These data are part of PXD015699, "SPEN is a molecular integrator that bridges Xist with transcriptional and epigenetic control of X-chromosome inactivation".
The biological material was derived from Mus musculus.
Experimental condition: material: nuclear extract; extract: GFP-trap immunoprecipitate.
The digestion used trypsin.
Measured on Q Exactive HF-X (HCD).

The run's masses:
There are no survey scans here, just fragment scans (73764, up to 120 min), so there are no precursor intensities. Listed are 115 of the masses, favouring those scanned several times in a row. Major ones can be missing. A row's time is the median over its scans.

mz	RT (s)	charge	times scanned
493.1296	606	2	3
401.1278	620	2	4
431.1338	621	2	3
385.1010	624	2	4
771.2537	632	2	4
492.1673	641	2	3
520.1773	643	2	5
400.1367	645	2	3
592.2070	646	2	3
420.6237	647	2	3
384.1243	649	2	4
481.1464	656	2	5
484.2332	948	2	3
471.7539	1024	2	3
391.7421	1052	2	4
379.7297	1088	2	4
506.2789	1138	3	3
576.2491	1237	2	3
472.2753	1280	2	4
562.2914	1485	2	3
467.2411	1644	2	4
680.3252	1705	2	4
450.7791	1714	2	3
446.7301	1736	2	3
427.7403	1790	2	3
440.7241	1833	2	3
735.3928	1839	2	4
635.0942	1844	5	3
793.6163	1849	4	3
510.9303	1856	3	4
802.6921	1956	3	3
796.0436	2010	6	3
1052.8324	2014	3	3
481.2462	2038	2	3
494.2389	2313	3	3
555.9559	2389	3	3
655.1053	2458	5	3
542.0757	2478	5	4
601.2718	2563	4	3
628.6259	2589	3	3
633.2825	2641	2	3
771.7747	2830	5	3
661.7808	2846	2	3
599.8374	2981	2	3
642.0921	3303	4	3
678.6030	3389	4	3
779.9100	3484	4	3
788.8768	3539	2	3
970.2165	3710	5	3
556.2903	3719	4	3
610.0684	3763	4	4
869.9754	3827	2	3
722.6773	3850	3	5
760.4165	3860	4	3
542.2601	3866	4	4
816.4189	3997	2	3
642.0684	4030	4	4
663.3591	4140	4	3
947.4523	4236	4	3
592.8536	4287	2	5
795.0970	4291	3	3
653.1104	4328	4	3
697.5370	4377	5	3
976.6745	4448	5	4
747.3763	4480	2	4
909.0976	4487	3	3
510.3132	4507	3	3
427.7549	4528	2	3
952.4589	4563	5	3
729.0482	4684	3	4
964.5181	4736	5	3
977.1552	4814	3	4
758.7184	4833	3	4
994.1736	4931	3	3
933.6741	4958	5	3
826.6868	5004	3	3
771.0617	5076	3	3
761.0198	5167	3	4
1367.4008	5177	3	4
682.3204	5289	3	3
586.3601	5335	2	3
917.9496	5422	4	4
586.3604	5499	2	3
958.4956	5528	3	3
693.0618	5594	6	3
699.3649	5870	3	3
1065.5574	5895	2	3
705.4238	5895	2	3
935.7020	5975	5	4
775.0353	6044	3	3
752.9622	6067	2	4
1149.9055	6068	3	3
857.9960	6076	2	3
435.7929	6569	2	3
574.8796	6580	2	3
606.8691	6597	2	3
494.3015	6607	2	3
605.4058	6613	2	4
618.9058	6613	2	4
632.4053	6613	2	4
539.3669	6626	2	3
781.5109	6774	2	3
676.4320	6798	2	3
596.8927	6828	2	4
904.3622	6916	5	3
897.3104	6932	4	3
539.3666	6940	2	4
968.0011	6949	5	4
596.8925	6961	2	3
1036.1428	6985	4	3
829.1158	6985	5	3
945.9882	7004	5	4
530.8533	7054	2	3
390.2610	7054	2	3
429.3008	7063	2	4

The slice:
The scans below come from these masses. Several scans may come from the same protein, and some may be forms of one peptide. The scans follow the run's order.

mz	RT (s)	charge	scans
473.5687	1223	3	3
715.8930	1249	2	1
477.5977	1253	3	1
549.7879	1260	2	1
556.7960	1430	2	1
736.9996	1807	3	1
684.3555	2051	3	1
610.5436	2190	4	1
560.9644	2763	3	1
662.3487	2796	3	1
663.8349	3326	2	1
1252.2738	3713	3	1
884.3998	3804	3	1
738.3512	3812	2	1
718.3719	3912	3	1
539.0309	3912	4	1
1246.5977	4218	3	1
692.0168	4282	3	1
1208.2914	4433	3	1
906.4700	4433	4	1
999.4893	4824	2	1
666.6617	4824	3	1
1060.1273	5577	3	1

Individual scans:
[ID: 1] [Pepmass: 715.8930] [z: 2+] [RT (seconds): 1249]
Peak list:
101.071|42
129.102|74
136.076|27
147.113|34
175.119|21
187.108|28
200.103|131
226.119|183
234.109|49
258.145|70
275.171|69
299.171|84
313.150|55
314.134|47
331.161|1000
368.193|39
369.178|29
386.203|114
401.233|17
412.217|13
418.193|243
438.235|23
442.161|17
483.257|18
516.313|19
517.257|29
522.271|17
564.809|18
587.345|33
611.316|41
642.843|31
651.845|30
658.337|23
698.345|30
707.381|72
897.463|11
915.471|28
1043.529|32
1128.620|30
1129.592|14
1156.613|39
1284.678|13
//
Ranked matches:
1. MLREQKEQLQK, 0.99
Protein: YLP motif-containing protein 1 (Ylpm1, D3YWX2)
Matched peaks: imm(Q) (101.071); y1-H2O (129.102); y1 (147.113); y2-NH3 (258.145); y2 (275.171); b3 (401.233); y4 (516.313); b8++ (522.271); b10++ (642.843); b5 (658.337); precursor-NH3++ (707.381); b7-H2O (897.463); b7 (915.471); b8 (1043.529); a9 (1128.620); b9 (1156.613); b10 (1284.678)

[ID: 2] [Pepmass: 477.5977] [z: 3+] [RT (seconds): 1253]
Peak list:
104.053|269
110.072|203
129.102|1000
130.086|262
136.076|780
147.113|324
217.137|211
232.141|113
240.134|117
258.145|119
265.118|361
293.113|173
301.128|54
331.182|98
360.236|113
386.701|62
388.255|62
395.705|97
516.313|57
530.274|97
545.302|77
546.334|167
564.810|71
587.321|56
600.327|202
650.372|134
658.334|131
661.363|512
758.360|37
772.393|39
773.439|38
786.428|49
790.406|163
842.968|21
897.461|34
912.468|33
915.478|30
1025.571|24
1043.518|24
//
The same neutral mass as scan 1, at another charge and at about the same time. The peaks in common include that scan's b5, b7, y1 and y4.
Ranked matches:
1. MLREQKEQLQK, 0.99
Protein: YLP motif-containing protein 1 (Ylpm1, D3YWX2)
Matched peaks: imm(M) (104.053); y1-H2O (129.102); y1-NH3 (130.086); y1 (147.113); a2 (217.137); y2-NH3 (258.145); y3 (388.255); y4 (516.313); b4 (530.274); y10++ (650.372); b5 (658.334); b6 (786.428); b7-H2O (897.461); b7 (915.478)

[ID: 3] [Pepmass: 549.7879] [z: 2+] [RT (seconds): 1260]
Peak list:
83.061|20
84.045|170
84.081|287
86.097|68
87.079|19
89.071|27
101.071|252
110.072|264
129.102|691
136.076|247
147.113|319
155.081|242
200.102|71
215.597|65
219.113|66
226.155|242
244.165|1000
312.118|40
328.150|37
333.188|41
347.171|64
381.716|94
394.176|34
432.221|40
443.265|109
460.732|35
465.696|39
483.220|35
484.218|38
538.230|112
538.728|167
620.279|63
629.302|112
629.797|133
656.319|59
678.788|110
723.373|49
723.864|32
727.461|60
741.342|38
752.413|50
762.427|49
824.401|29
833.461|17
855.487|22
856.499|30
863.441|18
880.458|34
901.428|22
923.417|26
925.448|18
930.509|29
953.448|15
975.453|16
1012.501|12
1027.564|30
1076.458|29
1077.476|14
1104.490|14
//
Ranked matches:
1. AFQAHTPAQK, 0.99
Protein: Bromodomain adjacent to zinc finger domain protein 2B (Baz2b, A2AUY4)
Matched peaks: imm(Q-NH3) (84.045); imm(K-NH3) (84.081); imm(Q) (101.071); imm(H) (110.072); y1-H2O (129.102); y1 (147.113); b2 (219.113); b3 (347.171); y8-NH3++ (432.221); y4 (443.265); b6 (656.319); y7 (752.413); b8 (824.401); y8-NH3 (863.441); y8 (880.458)

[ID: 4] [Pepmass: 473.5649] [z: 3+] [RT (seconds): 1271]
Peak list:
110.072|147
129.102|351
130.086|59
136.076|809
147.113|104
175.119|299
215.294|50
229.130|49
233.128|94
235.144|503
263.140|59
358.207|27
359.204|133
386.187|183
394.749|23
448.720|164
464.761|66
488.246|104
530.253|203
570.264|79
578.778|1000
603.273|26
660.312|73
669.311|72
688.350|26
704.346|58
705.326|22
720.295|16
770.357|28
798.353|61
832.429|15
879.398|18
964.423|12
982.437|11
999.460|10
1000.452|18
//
Ranked matches:
1. VYPYHRDEPSR, 0.99
Protein: YLP motif-containing protein 1 (Ylpm1, D3YWX2)
Matched peaks: imm(H) (110.072); imm(Y) (136.076); y1 (175.119); a2 (235.144); b2 (263.140); y3 (359.204); y9+++ (386.187); y7++ (448.720); y4 (488.246); y8++ (530.253); b9-H2O++ (570.264); y9++ (578.778); y5 (603.273); b5 (660.312); int PYHRD (669.311); int PYHRDE (798.353)

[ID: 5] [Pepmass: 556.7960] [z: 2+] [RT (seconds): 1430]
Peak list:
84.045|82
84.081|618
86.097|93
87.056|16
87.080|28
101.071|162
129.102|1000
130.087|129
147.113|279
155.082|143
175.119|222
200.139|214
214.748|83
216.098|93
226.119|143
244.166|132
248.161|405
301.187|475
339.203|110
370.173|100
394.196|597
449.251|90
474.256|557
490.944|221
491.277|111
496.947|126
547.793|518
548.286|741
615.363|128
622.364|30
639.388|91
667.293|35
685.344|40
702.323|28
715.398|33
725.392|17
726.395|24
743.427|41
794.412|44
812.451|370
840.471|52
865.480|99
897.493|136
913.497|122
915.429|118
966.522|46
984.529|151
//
Ranked matches:
1. QSGPQWKGPK, 0.99
Protein: YLP motif-containing protein 1 (Ylpm1, D3YWX2)
Matched peaks: imm(Q-NH3) (84.045); imm(K-NH3) (84.081); a1 (101.071); y1-H2O (129.102); y1-NH3 (130.087); y1 (147.113); b2 (216.098); y2 (244.166); y3 (301.187); b4 (370.173); y8++ (449.251); precursor-H2O++ (547.793); precursor-NH3++ (548.286); y5 (615.363); y6-NH3 (726.395); y6 (743.427); y7 (840.471); y8 (897.493); y9-H2O (966.522); y9 (984.529)
Apparently also in the isolation window: KATPQIPETK/2 at m/z 556.82, with b2 (200.139); y2 (248.161); y4 (474.256); y6 (715.398); y7 (812.451); b8 (865.480); y8 (913.497)

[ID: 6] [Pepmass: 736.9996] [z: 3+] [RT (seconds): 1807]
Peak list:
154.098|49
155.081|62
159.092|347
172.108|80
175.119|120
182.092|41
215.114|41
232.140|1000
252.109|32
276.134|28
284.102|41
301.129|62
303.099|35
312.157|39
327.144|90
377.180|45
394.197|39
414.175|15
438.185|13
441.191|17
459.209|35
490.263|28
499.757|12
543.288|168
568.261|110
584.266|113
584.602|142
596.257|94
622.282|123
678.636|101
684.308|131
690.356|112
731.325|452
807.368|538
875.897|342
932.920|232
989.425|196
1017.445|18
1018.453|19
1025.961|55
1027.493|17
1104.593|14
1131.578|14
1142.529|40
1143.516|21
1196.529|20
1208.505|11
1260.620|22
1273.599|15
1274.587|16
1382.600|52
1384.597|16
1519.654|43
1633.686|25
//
Ranked matches:
1. ASWNHGEERGHEEFPVDGR, 0.99
Protein: YLP motif-containing protein 1 (Ylpm1, D3YWX2)
Matched peaks: imm(W) (159.092); y1 (175.119); y2-NH3 (215.114); y2 (232.140); int NH (252.109); int WN (301.129); int PVD (312.157); b6++ (327.144); int WNH (438.185); b4-H2O (441.191); y5 (543.288); a5 (568.261); b5 (596.257); y16+++ (622.282); y17+++ (684.308); y6 (690.356); precursor-NH3+++ (731.325); y14++ (807.368); y15++ (875.897); y16++ (932.920); b17++ (989.425); y17-NH3++ (1017.445); y17++ (1025.961); y10 (1142.529)

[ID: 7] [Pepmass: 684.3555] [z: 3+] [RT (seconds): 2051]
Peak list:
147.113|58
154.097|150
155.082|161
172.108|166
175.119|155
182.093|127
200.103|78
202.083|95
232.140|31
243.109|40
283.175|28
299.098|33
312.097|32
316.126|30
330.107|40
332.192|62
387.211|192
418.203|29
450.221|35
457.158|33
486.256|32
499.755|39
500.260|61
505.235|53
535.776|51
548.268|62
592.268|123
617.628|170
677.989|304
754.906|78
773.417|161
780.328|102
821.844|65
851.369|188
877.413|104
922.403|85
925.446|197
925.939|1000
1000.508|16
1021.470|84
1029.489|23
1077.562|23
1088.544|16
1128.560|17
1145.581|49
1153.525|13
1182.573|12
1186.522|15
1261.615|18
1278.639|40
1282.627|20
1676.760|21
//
Ranked matches:
1. SNNQVLLHGISDPKTDGQK, 0.99
Protein: Bromodomain adjacent to zinc finger domain protein 2B (Baz2b, A2AUY4)
Matched peaks: y1 (147.113); b2 (202.083); b3-NH3 (299.098); b3 (316.126); y3 (332.192); y7++ (387.211); y10-H2O++ (535.776); y5 (548.268); y14++ (754.906); y7 (773.417); y11-NH3 (1128.560); y11 (1145.581); b12-NH3 (1261.615); b12 (1278.639); y12 (1282.627)

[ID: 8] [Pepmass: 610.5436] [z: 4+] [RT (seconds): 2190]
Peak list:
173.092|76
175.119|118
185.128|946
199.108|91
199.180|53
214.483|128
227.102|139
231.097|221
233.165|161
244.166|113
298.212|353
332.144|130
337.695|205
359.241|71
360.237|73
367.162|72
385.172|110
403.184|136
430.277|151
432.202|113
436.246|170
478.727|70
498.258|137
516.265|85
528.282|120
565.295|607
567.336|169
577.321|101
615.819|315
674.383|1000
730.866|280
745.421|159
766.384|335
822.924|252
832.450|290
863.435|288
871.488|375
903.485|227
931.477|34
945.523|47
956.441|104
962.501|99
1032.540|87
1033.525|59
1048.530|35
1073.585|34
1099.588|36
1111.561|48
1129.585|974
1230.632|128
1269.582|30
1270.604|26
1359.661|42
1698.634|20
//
Ranked matches:
1. LFKEHDGELTGDEENSAHALAR, 0.90
Protein: Bromodomain adjacent to zinc finger domain protein 2B (Baz2b, A2AUY4)
Matched peaks: y1 (175.119); a2 (233.165); y3 (359.241); y4 (430.277); b8++ (478.727); y5 (567.336); b8 (956.441); y12 (1269.582)

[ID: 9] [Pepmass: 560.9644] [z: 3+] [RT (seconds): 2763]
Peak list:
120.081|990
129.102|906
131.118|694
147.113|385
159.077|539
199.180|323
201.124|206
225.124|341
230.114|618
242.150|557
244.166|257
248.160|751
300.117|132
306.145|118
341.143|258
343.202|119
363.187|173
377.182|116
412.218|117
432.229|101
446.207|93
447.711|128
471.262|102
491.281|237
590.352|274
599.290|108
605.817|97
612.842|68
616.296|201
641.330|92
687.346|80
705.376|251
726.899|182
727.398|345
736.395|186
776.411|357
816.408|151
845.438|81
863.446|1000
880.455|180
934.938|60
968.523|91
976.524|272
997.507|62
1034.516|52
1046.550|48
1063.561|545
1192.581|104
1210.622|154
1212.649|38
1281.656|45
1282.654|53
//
Ranked matches:
1. IQSAAFSISADVKDTK, 0.99
Protein: YLP motif-containing protein 1 (Ylpm1, D3YWX2)
Matched peaks: imm(F) (120.081); y1-H2O (129.102); y1 (147.113); int SA (159.077); int SI (201.124); b2-NH3 (225.124); int SAA (230.114); b2 (242.150); y2 (248.160); int AFS (306.145); y3 (363.187); int SAAF (377.182); y8++ (432.229); y4 (491.281); y5 (590.352); y11++ (605.817); y12++ (641.330); b7-H2O (687.346); y6 (705.376); y7 (776.411); y8-H2O (845.438); y8 (863.446); y10 (1063.561); y11 (1210.622); y12 (1281.656); y12 iso1 (1282.654)

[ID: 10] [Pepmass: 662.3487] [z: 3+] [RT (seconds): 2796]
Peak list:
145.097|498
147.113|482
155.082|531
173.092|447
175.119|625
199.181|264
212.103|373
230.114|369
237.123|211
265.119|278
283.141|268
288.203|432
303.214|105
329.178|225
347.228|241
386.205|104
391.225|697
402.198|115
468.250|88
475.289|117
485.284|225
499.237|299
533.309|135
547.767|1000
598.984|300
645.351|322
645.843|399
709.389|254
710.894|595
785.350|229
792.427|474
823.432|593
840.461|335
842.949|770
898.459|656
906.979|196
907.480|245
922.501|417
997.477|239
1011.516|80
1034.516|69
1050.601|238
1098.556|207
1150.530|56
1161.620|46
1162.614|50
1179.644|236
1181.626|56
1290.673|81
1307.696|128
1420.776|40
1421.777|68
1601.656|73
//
Ranked matches:
1. ATQTYLQEKVNSFQTVK, 0.99
Protein: YLP motif-containing protein 1 (Ylpm1, D3YWX2)
Matched peaks: a2 (145.097); y1 (147.113); b2-H2O (155.082); b2 (173.092); int TQ-H2O (212.103); int TQ (230.114); int TY-CO (237.123); int TY (265.119); b3-H2O (283.141); y3 (347.228); int QEK (386.205); b4 (402.198); y4 (475.289); y11-H2O++ (645.351); y11-NH3++ (645.843); y6 (709.389); y12++ (710.894); y13++ (792.427); y7 (823.432); y14++ (842.949); y15-NH3++ (898.459); y15++ (906.979); y15++ iso1 (907.480); y8 (922.501); y9 (1050.601); y10-H2O (1161.620); b10 (1162.614); y10 (1179.644); y11-NH3 (1290.673); y11 (1307.696); y12 (1420.776); y12 iso1 (1421.777)

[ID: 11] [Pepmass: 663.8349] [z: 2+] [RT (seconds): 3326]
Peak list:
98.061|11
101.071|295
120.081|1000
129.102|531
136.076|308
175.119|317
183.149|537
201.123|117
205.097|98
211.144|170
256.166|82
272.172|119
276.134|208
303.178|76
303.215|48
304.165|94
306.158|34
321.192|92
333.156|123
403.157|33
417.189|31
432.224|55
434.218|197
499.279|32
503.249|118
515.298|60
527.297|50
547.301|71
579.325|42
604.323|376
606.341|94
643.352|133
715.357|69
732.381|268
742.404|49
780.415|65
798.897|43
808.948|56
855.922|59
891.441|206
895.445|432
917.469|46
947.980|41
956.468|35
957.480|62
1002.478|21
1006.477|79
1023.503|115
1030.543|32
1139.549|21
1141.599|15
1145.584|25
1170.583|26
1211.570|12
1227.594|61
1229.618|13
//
Ranked matches:
1. VGFQYQGIMQR, 0.99
Protein: YLP motif-containing protein 1 (Ylpm1, D3YWX2)
Matched peaks: imm(Q) (101.071); imm(F) (120.081); a2 (129.102); imm(Y) (136.076); y1 (175.119); int GF (205.097); int FQ (276.134); y2 (303.178); b3 (304.165); int GFQ (333.156); y3-NH3 (417.189); b4 (432.224); y3 (434.218); y4 (547.301); y5 (604.323); y6-NH3 (715.357); y6 (732.381); y7 (895.445); b9-H2O (1006.477); y8 (1023.503); y10 (1227.594)

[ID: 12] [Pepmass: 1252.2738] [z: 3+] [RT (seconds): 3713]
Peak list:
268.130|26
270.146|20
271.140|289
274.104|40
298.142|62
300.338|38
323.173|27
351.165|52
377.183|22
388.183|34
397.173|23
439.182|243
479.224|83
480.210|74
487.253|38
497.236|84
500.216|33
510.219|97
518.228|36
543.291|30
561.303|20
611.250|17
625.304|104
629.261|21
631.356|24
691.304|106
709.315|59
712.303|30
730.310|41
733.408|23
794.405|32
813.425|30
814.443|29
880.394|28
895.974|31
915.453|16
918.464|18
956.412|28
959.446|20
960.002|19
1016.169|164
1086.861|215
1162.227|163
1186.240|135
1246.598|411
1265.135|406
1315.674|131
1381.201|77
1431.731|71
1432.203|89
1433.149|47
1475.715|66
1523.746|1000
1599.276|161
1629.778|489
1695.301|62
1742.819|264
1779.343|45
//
Ranked matches:
1. QAAPEPDPSTMTPQEQQQYWYRQHLLSLQQR, 0.90
Protein: YLP motif-containing protein 1 (Ylpm1, D3YWX2)
Matched peaks: b3 (271.140); int APE (298.142); b4-NH3 (351.165); int PDPS (397.173); int PEPD (439.182); b5-H2O (479.224); b5-NH3 (480.210); b5 (497.236); int PSTMT (518.228); int PDPSTM (629.261); y5 (631.356); b7-H2O (691.304); b7 (709.315); y12++ (814.443); y13++ (895.974); y14++ (960.002); y28+++ (1162.227); precursor-NH3+++ (1246.598); y19++ (1265.135); y20++ (1315.674); y21++ (1381.201); y22++ (1431.731); y24++ (1523.746); y26++ (1629.778); y28++ (1742.819)

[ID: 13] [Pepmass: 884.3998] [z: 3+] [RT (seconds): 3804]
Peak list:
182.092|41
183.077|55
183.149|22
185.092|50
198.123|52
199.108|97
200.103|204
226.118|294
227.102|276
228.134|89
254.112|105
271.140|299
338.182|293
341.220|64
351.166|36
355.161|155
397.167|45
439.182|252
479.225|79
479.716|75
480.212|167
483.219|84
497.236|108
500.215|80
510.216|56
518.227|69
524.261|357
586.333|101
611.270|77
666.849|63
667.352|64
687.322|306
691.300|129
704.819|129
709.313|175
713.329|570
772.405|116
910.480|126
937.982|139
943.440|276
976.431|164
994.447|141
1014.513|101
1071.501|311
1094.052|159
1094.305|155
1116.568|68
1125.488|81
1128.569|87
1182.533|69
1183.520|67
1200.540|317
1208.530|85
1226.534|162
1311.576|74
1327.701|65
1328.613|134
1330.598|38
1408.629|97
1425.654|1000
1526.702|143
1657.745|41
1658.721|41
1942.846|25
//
Compared with scan 12, the neutral mass is about 1103.62 Da lighter. The peaks in common include scan 12's b3, b5 and b7. Moved by the same mass, divided by the ion's charge: that scan's y19++ to 713.329 (y10++ here).
Ranked matches:
1. QAAPEPDPSTMTPQEQQQYWYR, 0.99
Protein: YLP motif-containing protein 1 (Ylpm1, D3YWX2)
Matched peaks: b2-H2O (182.092); b2-NH3 (183.077); int PS (185.092); int PQ-CO (198.123); int TP (199.108); b2 (200.103); int PQ (226.118); int PE (227.102); b3-NH3 (254.112); b3 (271.140); y2 (338.182); b4-NH3 (351.166); int PQE (355.161); int PEPD (439.182); b5-H2O (479.225); b5-NH3 (480.212); int PQEQ (483.219); b5 (497.236); int PSTMT (518.227); y3 (524.261); y4 (687.322); b7-H2O (691.300); y10-NH3++ (704.819); b7 (709.313); y10++ (713.329); y6 (943.440); b10-H2O (976.431); b10 (994.447); y7 (1071.501); b11 (1125.488); y8-H2O (1182.533); y8-NH3 (1183.520); y8 (1200.540); b12-H2O (1208.530); b12 (1226.534); y9-NH3 (1311.576); y10-NH3 (1408.629); y10 (1425.654); y11 (1526.702); y12 (1657.745)

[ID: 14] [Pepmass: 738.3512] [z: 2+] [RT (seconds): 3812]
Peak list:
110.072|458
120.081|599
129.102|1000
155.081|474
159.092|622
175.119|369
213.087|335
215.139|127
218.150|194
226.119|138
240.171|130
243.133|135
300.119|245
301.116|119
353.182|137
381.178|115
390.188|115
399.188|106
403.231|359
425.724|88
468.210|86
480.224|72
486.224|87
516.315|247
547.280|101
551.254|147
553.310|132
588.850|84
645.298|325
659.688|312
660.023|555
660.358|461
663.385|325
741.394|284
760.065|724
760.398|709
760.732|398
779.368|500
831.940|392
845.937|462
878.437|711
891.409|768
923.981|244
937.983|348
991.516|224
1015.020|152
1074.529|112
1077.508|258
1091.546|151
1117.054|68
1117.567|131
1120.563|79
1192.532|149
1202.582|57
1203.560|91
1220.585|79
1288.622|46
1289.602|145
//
Ranked matches:
1. VSPDSVSGAEWWR, 0.99
Protein: Bromodomain adjacent to zinc finger domain protein 2B (Baz2b, A2AUY4)
Matched peaks: imm(W) (159.092); y1 (175.119); b4-H2O (381.178); b4 (399.188); b5-H2O (468.210); b5 (486.224); y3 (547.280); y11++ (645.298); y7 (891.409); y9 (1077.508); y10 (1192.532); y11 (1289.602)
Apparently also in the isolation window: LGEHNIDVLEGNEQFINAAK/3 at m/z 737.71, with y2 (218.150); y4 (403.231); y5 (516.315); b5 (551.254); y6 (663.385); b7 (779.368); b8 (878.437); b9 (991.516); y10 (1091.546); b10 (1120.563); y11 (1220.585)

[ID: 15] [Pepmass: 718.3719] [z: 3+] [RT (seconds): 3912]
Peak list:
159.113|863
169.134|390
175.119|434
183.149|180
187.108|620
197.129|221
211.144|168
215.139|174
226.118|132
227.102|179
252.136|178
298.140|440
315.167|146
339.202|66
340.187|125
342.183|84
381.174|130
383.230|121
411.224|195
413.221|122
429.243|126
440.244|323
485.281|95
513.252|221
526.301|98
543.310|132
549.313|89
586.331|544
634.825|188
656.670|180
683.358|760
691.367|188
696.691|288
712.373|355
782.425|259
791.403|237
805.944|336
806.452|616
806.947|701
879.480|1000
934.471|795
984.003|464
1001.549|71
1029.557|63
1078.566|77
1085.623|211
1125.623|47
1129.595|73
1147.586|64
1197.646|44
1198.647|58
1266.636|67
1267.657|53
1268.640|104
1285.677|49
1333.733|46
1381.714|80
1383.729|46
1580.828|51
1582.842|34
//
Ranked matches:
1. SVVSEIDKNIEYMSNLRR, 0.60
Protein: Bromodomain adjacent to zinc finger domain protein 2B (Baz2b, A2AUY4), if the peptide is right
Matched peaks: a2 (159.113); y1 (175.119); b2 (187.108); int SNL (315.167); y11++ (712.373); y15++ (934.471); y16++ (984.003)
Apparently also in the isolation window: IPEAPPGEPLQHPPFAIQAPVGISNHR/4 at m/z 718.13, with b2 (211.144); b3 (340.187); b4 (411.224); y4 (513.252); y6 (683.358); y7 (782.425); y8 (879.480); b11 (1129.595)

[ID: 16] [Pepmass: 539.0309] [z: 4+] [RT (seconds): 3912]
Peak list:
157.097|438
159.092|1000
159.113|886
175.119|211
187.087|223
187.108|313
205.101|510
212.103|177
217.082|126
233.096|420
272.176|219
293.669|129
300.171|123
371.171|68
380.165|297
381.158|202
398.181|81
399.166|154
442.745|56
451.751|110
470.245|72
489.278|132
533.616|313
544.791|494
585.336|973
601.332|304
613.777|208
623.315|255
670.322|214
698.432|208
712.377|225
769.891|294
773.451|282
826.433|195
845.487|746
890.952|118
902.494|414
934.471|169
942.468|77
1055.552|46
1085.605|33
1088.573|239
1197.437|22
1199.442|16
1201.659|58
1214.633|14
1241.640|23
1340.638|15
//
Ranked matches:
1. SVVSEIDKNIEYMSNLRR, 0.99
Protein: Bromodomain adjacent to zinc finger domain protein 2B (Baz2b, A2AUY4)
Matched peaks: a2 (159.113); y1 (175.119); b2 (187.108); y7++ (470.245); y15+++ (623.315); y11++ (712.377); y12++ (769.891); y13++ (826.433); y14++ (890.952); y15++ (934.471); b11 (1214.633)

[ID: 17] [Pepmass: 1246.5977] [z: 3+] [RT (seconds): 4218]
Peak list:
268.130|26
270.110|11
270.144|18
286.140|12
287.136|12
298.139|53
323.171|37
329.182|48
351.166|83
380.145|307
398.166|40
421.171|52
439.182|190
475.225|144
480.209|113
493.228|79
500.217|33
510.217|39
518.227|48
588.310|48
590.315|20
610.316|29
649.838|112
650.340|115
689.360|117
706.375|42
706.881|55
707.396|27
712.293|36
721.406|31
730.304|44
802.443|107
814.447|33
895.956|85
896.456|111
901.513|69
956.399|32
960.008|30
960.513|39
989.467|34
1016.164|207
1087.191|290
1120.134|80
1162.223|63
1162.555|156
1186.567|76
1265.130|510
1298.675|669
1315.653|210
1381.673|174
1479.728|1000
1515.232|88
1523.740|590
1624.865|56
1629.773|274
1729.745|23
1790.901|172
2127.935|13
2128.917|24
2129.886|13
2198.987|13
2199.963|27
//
Against scan 12, the neutral mass is about 17.03 Da lighter. Shared peaks include scan 12's y12++, y14++, y19++, y20++, y24++, y26++ and y28+++. Shifted by that mass: that scan's b5 to 480.209.
Ranked matches:
1. (pyro)-QAAPEPDPSTMTPQEQQQYWYRQHLLSLQQR, 0.90
Protein: YLP motif-containing protein 1 (Ylpm1, D3YWX2)
Matched peaks: int PST-H2O (268.130); int PST (286.140); int APE (298.139); a4 (323.171); int SLQ (329.182); b4 (351.166); int PEPD (439.182); b5 (480.209); int PSTMT (518.227); y11++ (721.406); y12++ (814.447); y14++ (960.008); y14++ iso1 (960.513); y28+++ (1162.223); y28+++ iso1 (1162.555); y19++ (1265.130); y20++ (1315.653); y24-NH3++ (1515.232); y24++ (1523.740); y26++ (1629.773)

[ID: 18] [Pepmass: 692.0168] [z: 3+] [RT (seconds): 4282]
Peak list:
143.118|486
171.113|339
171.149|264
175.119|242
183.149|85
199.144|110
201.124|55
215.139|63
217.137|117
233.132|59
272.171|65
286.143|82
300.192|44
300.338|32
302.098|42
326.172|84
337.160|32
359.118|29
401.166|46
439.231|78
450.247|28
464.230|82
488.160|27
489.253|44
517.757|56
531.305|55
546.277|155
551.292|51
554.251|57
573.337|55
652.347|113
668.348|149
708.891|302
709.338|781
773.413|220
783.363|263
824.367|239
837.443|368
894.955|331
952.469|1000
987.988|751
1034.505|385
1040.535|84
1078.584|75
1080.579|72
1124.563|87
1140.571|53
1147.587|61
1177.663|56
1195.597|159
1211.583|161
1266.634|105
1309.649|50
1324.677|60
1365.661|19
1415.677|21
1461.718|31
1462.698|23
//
Ranked matches:
1. VADDQELRIPLDYGWQR, 0.99
Protein: Bromodomain adjacent to zinc finger domain protein 2B (Baz2b, A2AUY4)
Matched peaks: a2 (143.118); b2 (171.113); y1 (175.119); b3 (286.143); int ADD (302.098); int PLD (326.172); int DDQ (359.118); b4 (401.166); b8++ (464.230); int DDQE (488.160); y3 (489.253); y8++ (517.757); y4 (546.277); y10++ (652.347); y11++ (708.891); y5 (709.338); y12++ (773.413); y6 (824.367); y13++ (837.443); y14++ (894.955); y15++ (952.469); y16++ (987.988); y8 (1034.505); b9 (1040.535); y9 (1147.587)

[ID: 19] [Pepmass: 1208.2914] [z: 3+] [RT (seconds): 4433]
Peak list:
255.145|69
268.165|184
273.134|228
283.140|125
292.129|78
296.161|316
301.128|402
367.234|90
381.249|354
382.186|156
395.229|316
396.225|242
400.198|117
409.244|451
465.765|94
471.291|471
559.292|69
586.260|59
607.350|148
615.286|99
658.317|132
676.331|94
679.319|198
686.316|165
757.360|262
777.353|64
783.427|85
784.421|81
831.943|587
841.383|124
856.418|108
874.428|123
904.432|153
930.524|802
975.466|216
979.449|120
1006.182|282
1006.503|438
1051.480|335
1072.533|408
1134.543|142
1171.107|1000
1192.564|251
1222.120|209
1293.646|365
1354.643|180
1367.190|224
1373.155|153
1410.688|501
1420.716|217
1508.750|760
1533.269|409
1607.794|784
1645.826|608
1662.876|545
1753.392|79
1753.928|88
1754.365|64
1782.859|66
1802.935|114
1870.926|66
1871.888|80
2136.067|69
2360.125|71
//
Ranked matches:
1. (pyro)-QALLPTPVSFGSTPPSPYHPPPQSEQVNSKPLNK, 0.90
Protein: YLP motif-containing protein 1 (Ylpm1, D3YWX2)
Matched peaks: a3 (268.165); int YH-CO (273.134); int SFG (292.129); b3 (296.161); int YH (301.128); a4 (381.249); int PTPV (395.229); b4 (409.244); y4 (471.291); b6 (607.350); int PPSPYH (679.319); y14++ (783.427); y15++ (831.943); y21++ (1171.107); y24++ (1293.646); y25++ (1367.190); y26++ (1410.688); y28++ (1508.750); y30++ (1607.794); y15-NH3 (1645.826); y15 (1662.876)

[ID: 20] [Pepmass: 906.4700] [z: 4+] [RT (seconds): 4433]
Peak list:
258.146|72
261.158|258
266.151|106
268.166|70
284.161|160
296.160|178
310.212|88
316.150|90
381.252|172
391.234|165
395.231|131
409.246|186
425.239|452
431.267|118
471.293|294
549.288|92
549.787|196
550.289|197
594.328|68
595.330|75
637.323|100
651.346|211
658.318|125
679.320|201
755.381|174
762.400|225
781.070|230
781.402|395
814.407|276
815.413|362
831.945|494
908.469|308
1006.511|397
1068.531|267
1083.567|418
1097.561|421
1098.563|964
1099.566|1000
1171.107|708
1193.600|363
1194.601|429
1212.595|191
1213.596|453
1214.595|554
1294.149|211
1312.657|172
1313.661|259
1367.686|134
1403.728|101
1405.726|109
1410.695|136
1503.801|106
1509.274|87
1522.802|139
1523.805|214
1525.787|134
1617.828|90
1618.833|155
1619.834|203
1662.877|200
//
Same neutral mass as scan 19, at another charge and at about the same time. Recurring here: scan 19's b3, b4, y4, y15, y15++, y21++ and y26++.
Ranked matches:
1. (pyro)-QALLPTPVSFGSTPPSPYHPPPQSEQVNSKPLNK, 0.60
Protein: YLP motif-containing protein 1 (Ylpm1, D3YWX2), if the peptide is right
Matched peaks: y2 (261.158); int PVS-H2O (266.151); a3 (268.166); int PVS (284.161); b3 (296.160); a4 (381.252); b4-H2O (391.234); int PTPV (395.231); b4 (409.246); y4 (471.293); int PPSPYH (679.320); y21+++ (781.070); y21+++ iso1 (781.402); y15++ (831.945); y21++ (1171.107); y26++ (1410.695); y15 (1662.877)
Apparently also in the isolation window: IDSIPHLNNSTPLVDPSVYGYGVQK/3 at m/z 905.13, with b3 (316.150); y5 (594.328); y6 (651.346); y7 (814.407); y10 (1097.561); y11 (1212.595)

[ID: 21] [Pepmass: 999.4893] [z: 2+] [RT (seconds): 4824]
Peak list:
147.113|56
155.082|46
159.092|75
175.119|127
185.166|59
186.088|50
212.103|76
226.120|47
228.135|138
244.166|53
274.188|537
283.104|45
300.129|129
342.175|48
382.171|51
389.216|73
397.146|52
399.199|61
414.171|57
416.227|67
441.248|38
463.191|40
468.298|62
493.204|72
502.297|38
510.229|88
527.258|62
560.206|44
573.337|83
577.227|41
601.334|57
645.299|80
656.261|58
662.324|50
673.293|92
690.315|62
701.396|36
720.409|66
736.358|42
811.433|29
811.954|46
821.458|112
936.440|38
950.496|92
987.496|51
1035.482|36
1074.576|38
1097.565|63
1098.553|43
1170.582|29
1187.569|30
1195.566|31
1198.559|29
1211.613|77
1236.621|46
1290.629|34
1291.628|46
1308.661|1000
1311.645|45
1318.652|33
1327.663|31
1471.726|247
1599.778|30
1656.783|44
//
Ranked matches:
1. LNNGQYPNFETFALDVR, 0.99
Protein: Bromodomain adjacent to zinc finger domain protein 2B (Baz2b, A2AUY4)
Matched peaks: y1 (175.119); int GQ (186.088); int PN (212.103); b2 (228.135); y2 (274.188); int NGQ (300.129); b3 (342.175); b4-NH3 (382.171); y3 (389.216); b4 (399.199); int NNGQ (414.171); int NGQY (463.191); y4 (502.297); b5-NH3 (510.229); b5 (527.258); y5 (573.337); a6 (662.324); b6-NH3 (673.293); b6 (690.315); y6 (720.409); y12++ (736.358); y7 (821.458); y8 (950.496); y9 (1097.565); y10 (1211.613); y11-NH3 (1291.628); y11 (1308.661); y12 (1471.726); y13 (1599.778); y14 (1656.783)

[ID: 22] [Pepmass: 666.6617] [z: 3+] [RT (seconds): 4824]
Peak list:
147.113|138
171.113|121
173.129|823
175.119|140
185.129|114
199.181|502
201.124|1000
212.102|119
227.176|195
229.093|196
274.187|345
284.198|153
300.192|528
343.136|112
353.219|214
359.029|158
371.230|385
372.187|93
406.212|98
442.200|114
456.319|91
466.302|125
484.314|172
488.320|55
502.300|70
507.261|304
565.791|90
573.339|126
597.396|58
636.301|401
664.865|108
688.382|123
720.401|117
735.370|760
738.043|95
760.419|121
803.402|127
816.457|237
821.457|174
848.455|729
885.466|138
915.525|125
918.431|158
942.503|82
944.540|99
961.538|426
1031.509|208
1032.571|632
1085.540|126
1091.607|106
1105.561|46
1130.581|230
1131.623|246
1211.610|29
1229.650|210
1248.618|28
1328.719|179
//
Same neutral mass as scan 21, in a different charge state and at about the same time. The peaks in common include scan 21's y1, y2, y4, y5, y6, y7 and y10.
Ranked matches:
1. LNNGQYPNFETFALDVR, 0.90
Protein: Bromodomain adjacent to zinc finger domain protein 2B (Baz2b, A2AUY4)
Matched peaks: y1 (175.119); y2 (274.187); y3-NH3 (372.187); y4 (502.300); y5 (573.339); y6 (720.401); y7 (821.457); y10 (1211.610)
Apparently also in the isolation window: SLVALLVETQMK/2 at m/z 666.38, with y1 (147.113); b2 (201.124); b3 (300.192); b4 (371.230); y3 (406.212); b5 (484.314); y4 (507.261); b6 (597.396); y5 (636.301); y6 (735.370); y7 (848.455); y8 (961.538)

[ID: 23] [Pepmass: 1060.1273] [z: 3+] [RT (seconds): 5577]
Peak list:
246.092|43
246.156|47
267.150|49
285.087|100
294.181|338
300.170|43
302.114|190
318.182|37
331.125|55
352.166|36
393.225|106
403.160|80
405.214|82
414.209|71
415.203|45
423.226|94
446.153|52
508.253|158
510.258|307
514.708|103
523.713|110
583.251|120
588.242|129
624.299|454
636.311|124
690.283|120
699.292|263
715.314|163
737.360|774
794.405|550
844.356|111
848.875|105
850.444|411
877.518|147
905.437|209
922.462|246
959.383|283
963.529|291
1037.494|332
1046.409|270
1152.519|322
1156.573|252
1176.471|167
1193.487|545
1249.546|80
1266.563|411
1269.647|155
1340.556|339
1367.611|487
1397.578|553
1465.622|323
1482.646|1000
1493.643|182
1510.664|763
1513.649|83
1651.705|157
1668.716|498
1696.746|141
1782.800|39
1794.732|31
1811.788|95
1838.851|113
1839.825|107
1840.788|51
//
Ranked matches:
1. QERWDEDSFFGLWDTNDDQGLNSEFK, 0.99
Protein: YLP motif-containing protein 1 (Ylpm1, D3YWX2)
Matched peaks: y2 (294.181); int LW (300.170); int WD (302.114); int FGL (318.182); int DTN (331.125); int FFG (352.166); int WDT (403.160); y3-H2O (405.214); b3 (414.209); y3 (423.226); int DTND (446.153); y4 (510.258); b8-H2O++ (514.708); b8++ (523.713); b9-H2O++ (588.242); y5 (624.299); b11-H2O++ (690.283); b11++ (699.292); b5 (715.314); y7 (794.405); b6 (844.356); b13++ (848.875); y8-NH3 (905.437); y8 (922.462); b7 (959.383); y9 (1037.494); b8 (1046.409); y10 (1152.519); b9-NH3 (1176.471); b9 (1193.487); y11-NH3 (1249.546); y11 (1266.563); b10 (1340.556); y12 (1367.611); b11 (1397.578); y13-NH3 (1465.622); y13 (1482.646); b12-NH3 (1493.643); b12 (1510.664); y14 (1668.716); b13 (1696.746); b14-NH3 (1794.732)

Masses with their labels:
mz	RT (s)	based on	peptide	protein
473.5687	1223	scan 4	VYPYHRDEPSR	Ylpm1
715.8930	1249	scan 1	MLREQKEQLQK	Ylpm1
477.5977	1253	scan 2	MLREQKEQLQK	Ylpm1
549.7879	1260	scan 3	AFQAHTPAQK	Baz2b
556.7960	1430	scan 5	QSGPQWKGPK	Ylpm1
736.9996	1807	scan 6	ASWNHGEERGHEEFPVDGR	Ylpm1
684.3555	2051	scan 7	SNNQVLLHGISDPKTDGQK	Baz2b
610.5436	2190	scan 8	LFKEHDGELTGDEENSAHALAR	Baz2b
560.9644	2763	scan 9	IQSAAFSISADVKDTK	Ylpm1
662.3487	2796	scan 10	ATQTYLQEKVNSFQTVK	Ylpm1
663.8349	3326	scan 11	VGFQYQGIMQR	Ylpm1
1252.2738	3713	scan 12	QAAPEPDPSTMTPQEQQQYWYRQHLLSLQQR	Ylpm1
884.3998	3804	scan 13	QAAPEPDPSTMTPQEQQQYWYR	Ylpm1
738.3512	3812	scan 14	VSPDSVSGAEWWR	Baz2b
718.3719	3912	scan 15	SVVSEIDKNIEYMSNLRR (uncertain)	Baz2b, if the peptide is right
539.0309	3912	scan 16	SVVSEIDKNIEYMSNLRR	Baz2b
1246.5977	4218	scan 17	(pyro)-QAAPEPDPSTMTPQEQQQYWYRQHLLSLQQR	Ylpm1
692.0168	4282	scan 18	VADDQELRIPLDYGWQR	Baz2b
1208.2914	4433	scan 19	(pyro)-QALLPTPVSFGSTPPSPYHPPPQSEQVNSKPLNK	Ylpm1
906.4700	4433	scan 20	(pyro)-QALLPTPVSFGSTPPSPYHPPPQSEQVNSKPLNK (uncertain)	Ylpm1, if the peptide is right
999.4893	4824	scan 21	LNNGQYPNFETFALDVR	Baz2b
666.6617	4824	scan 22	LNNGQYPNFETFALDVR	Baz2b
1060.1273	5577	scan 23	QERWDEDSFFGLWDTNDDQGLNSEFK	Ylpm1

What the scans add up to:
- Scans 1, 2, 4, 5, 6, 9, 10, 11, 12, 13, 17, 19 and 23: 11 peptides of YLP motif-containing protein 1 (Ylpm1, D3YWX2). These scans cover residues 276-306, 409-419, 502-518, 675-708, 827-836, 878-893, 1175-1204, 1460-1470 and 1566-1591 of its 2139 residues. Scan 20 may belong here too.
- Scans 3, 7, 8, 14, 16, 18, 21 and 22: 7 peptides of Bromodomain adjacent to zinc finger domain protein 2B (Baz2b, A2AUY4). These scans cover residues 59-71, 249-267, 690-706, 1118-1127, 1143-1160, 1763-1784 and 2069-2085 of its 2123 residues. Scan 15 may belong here too.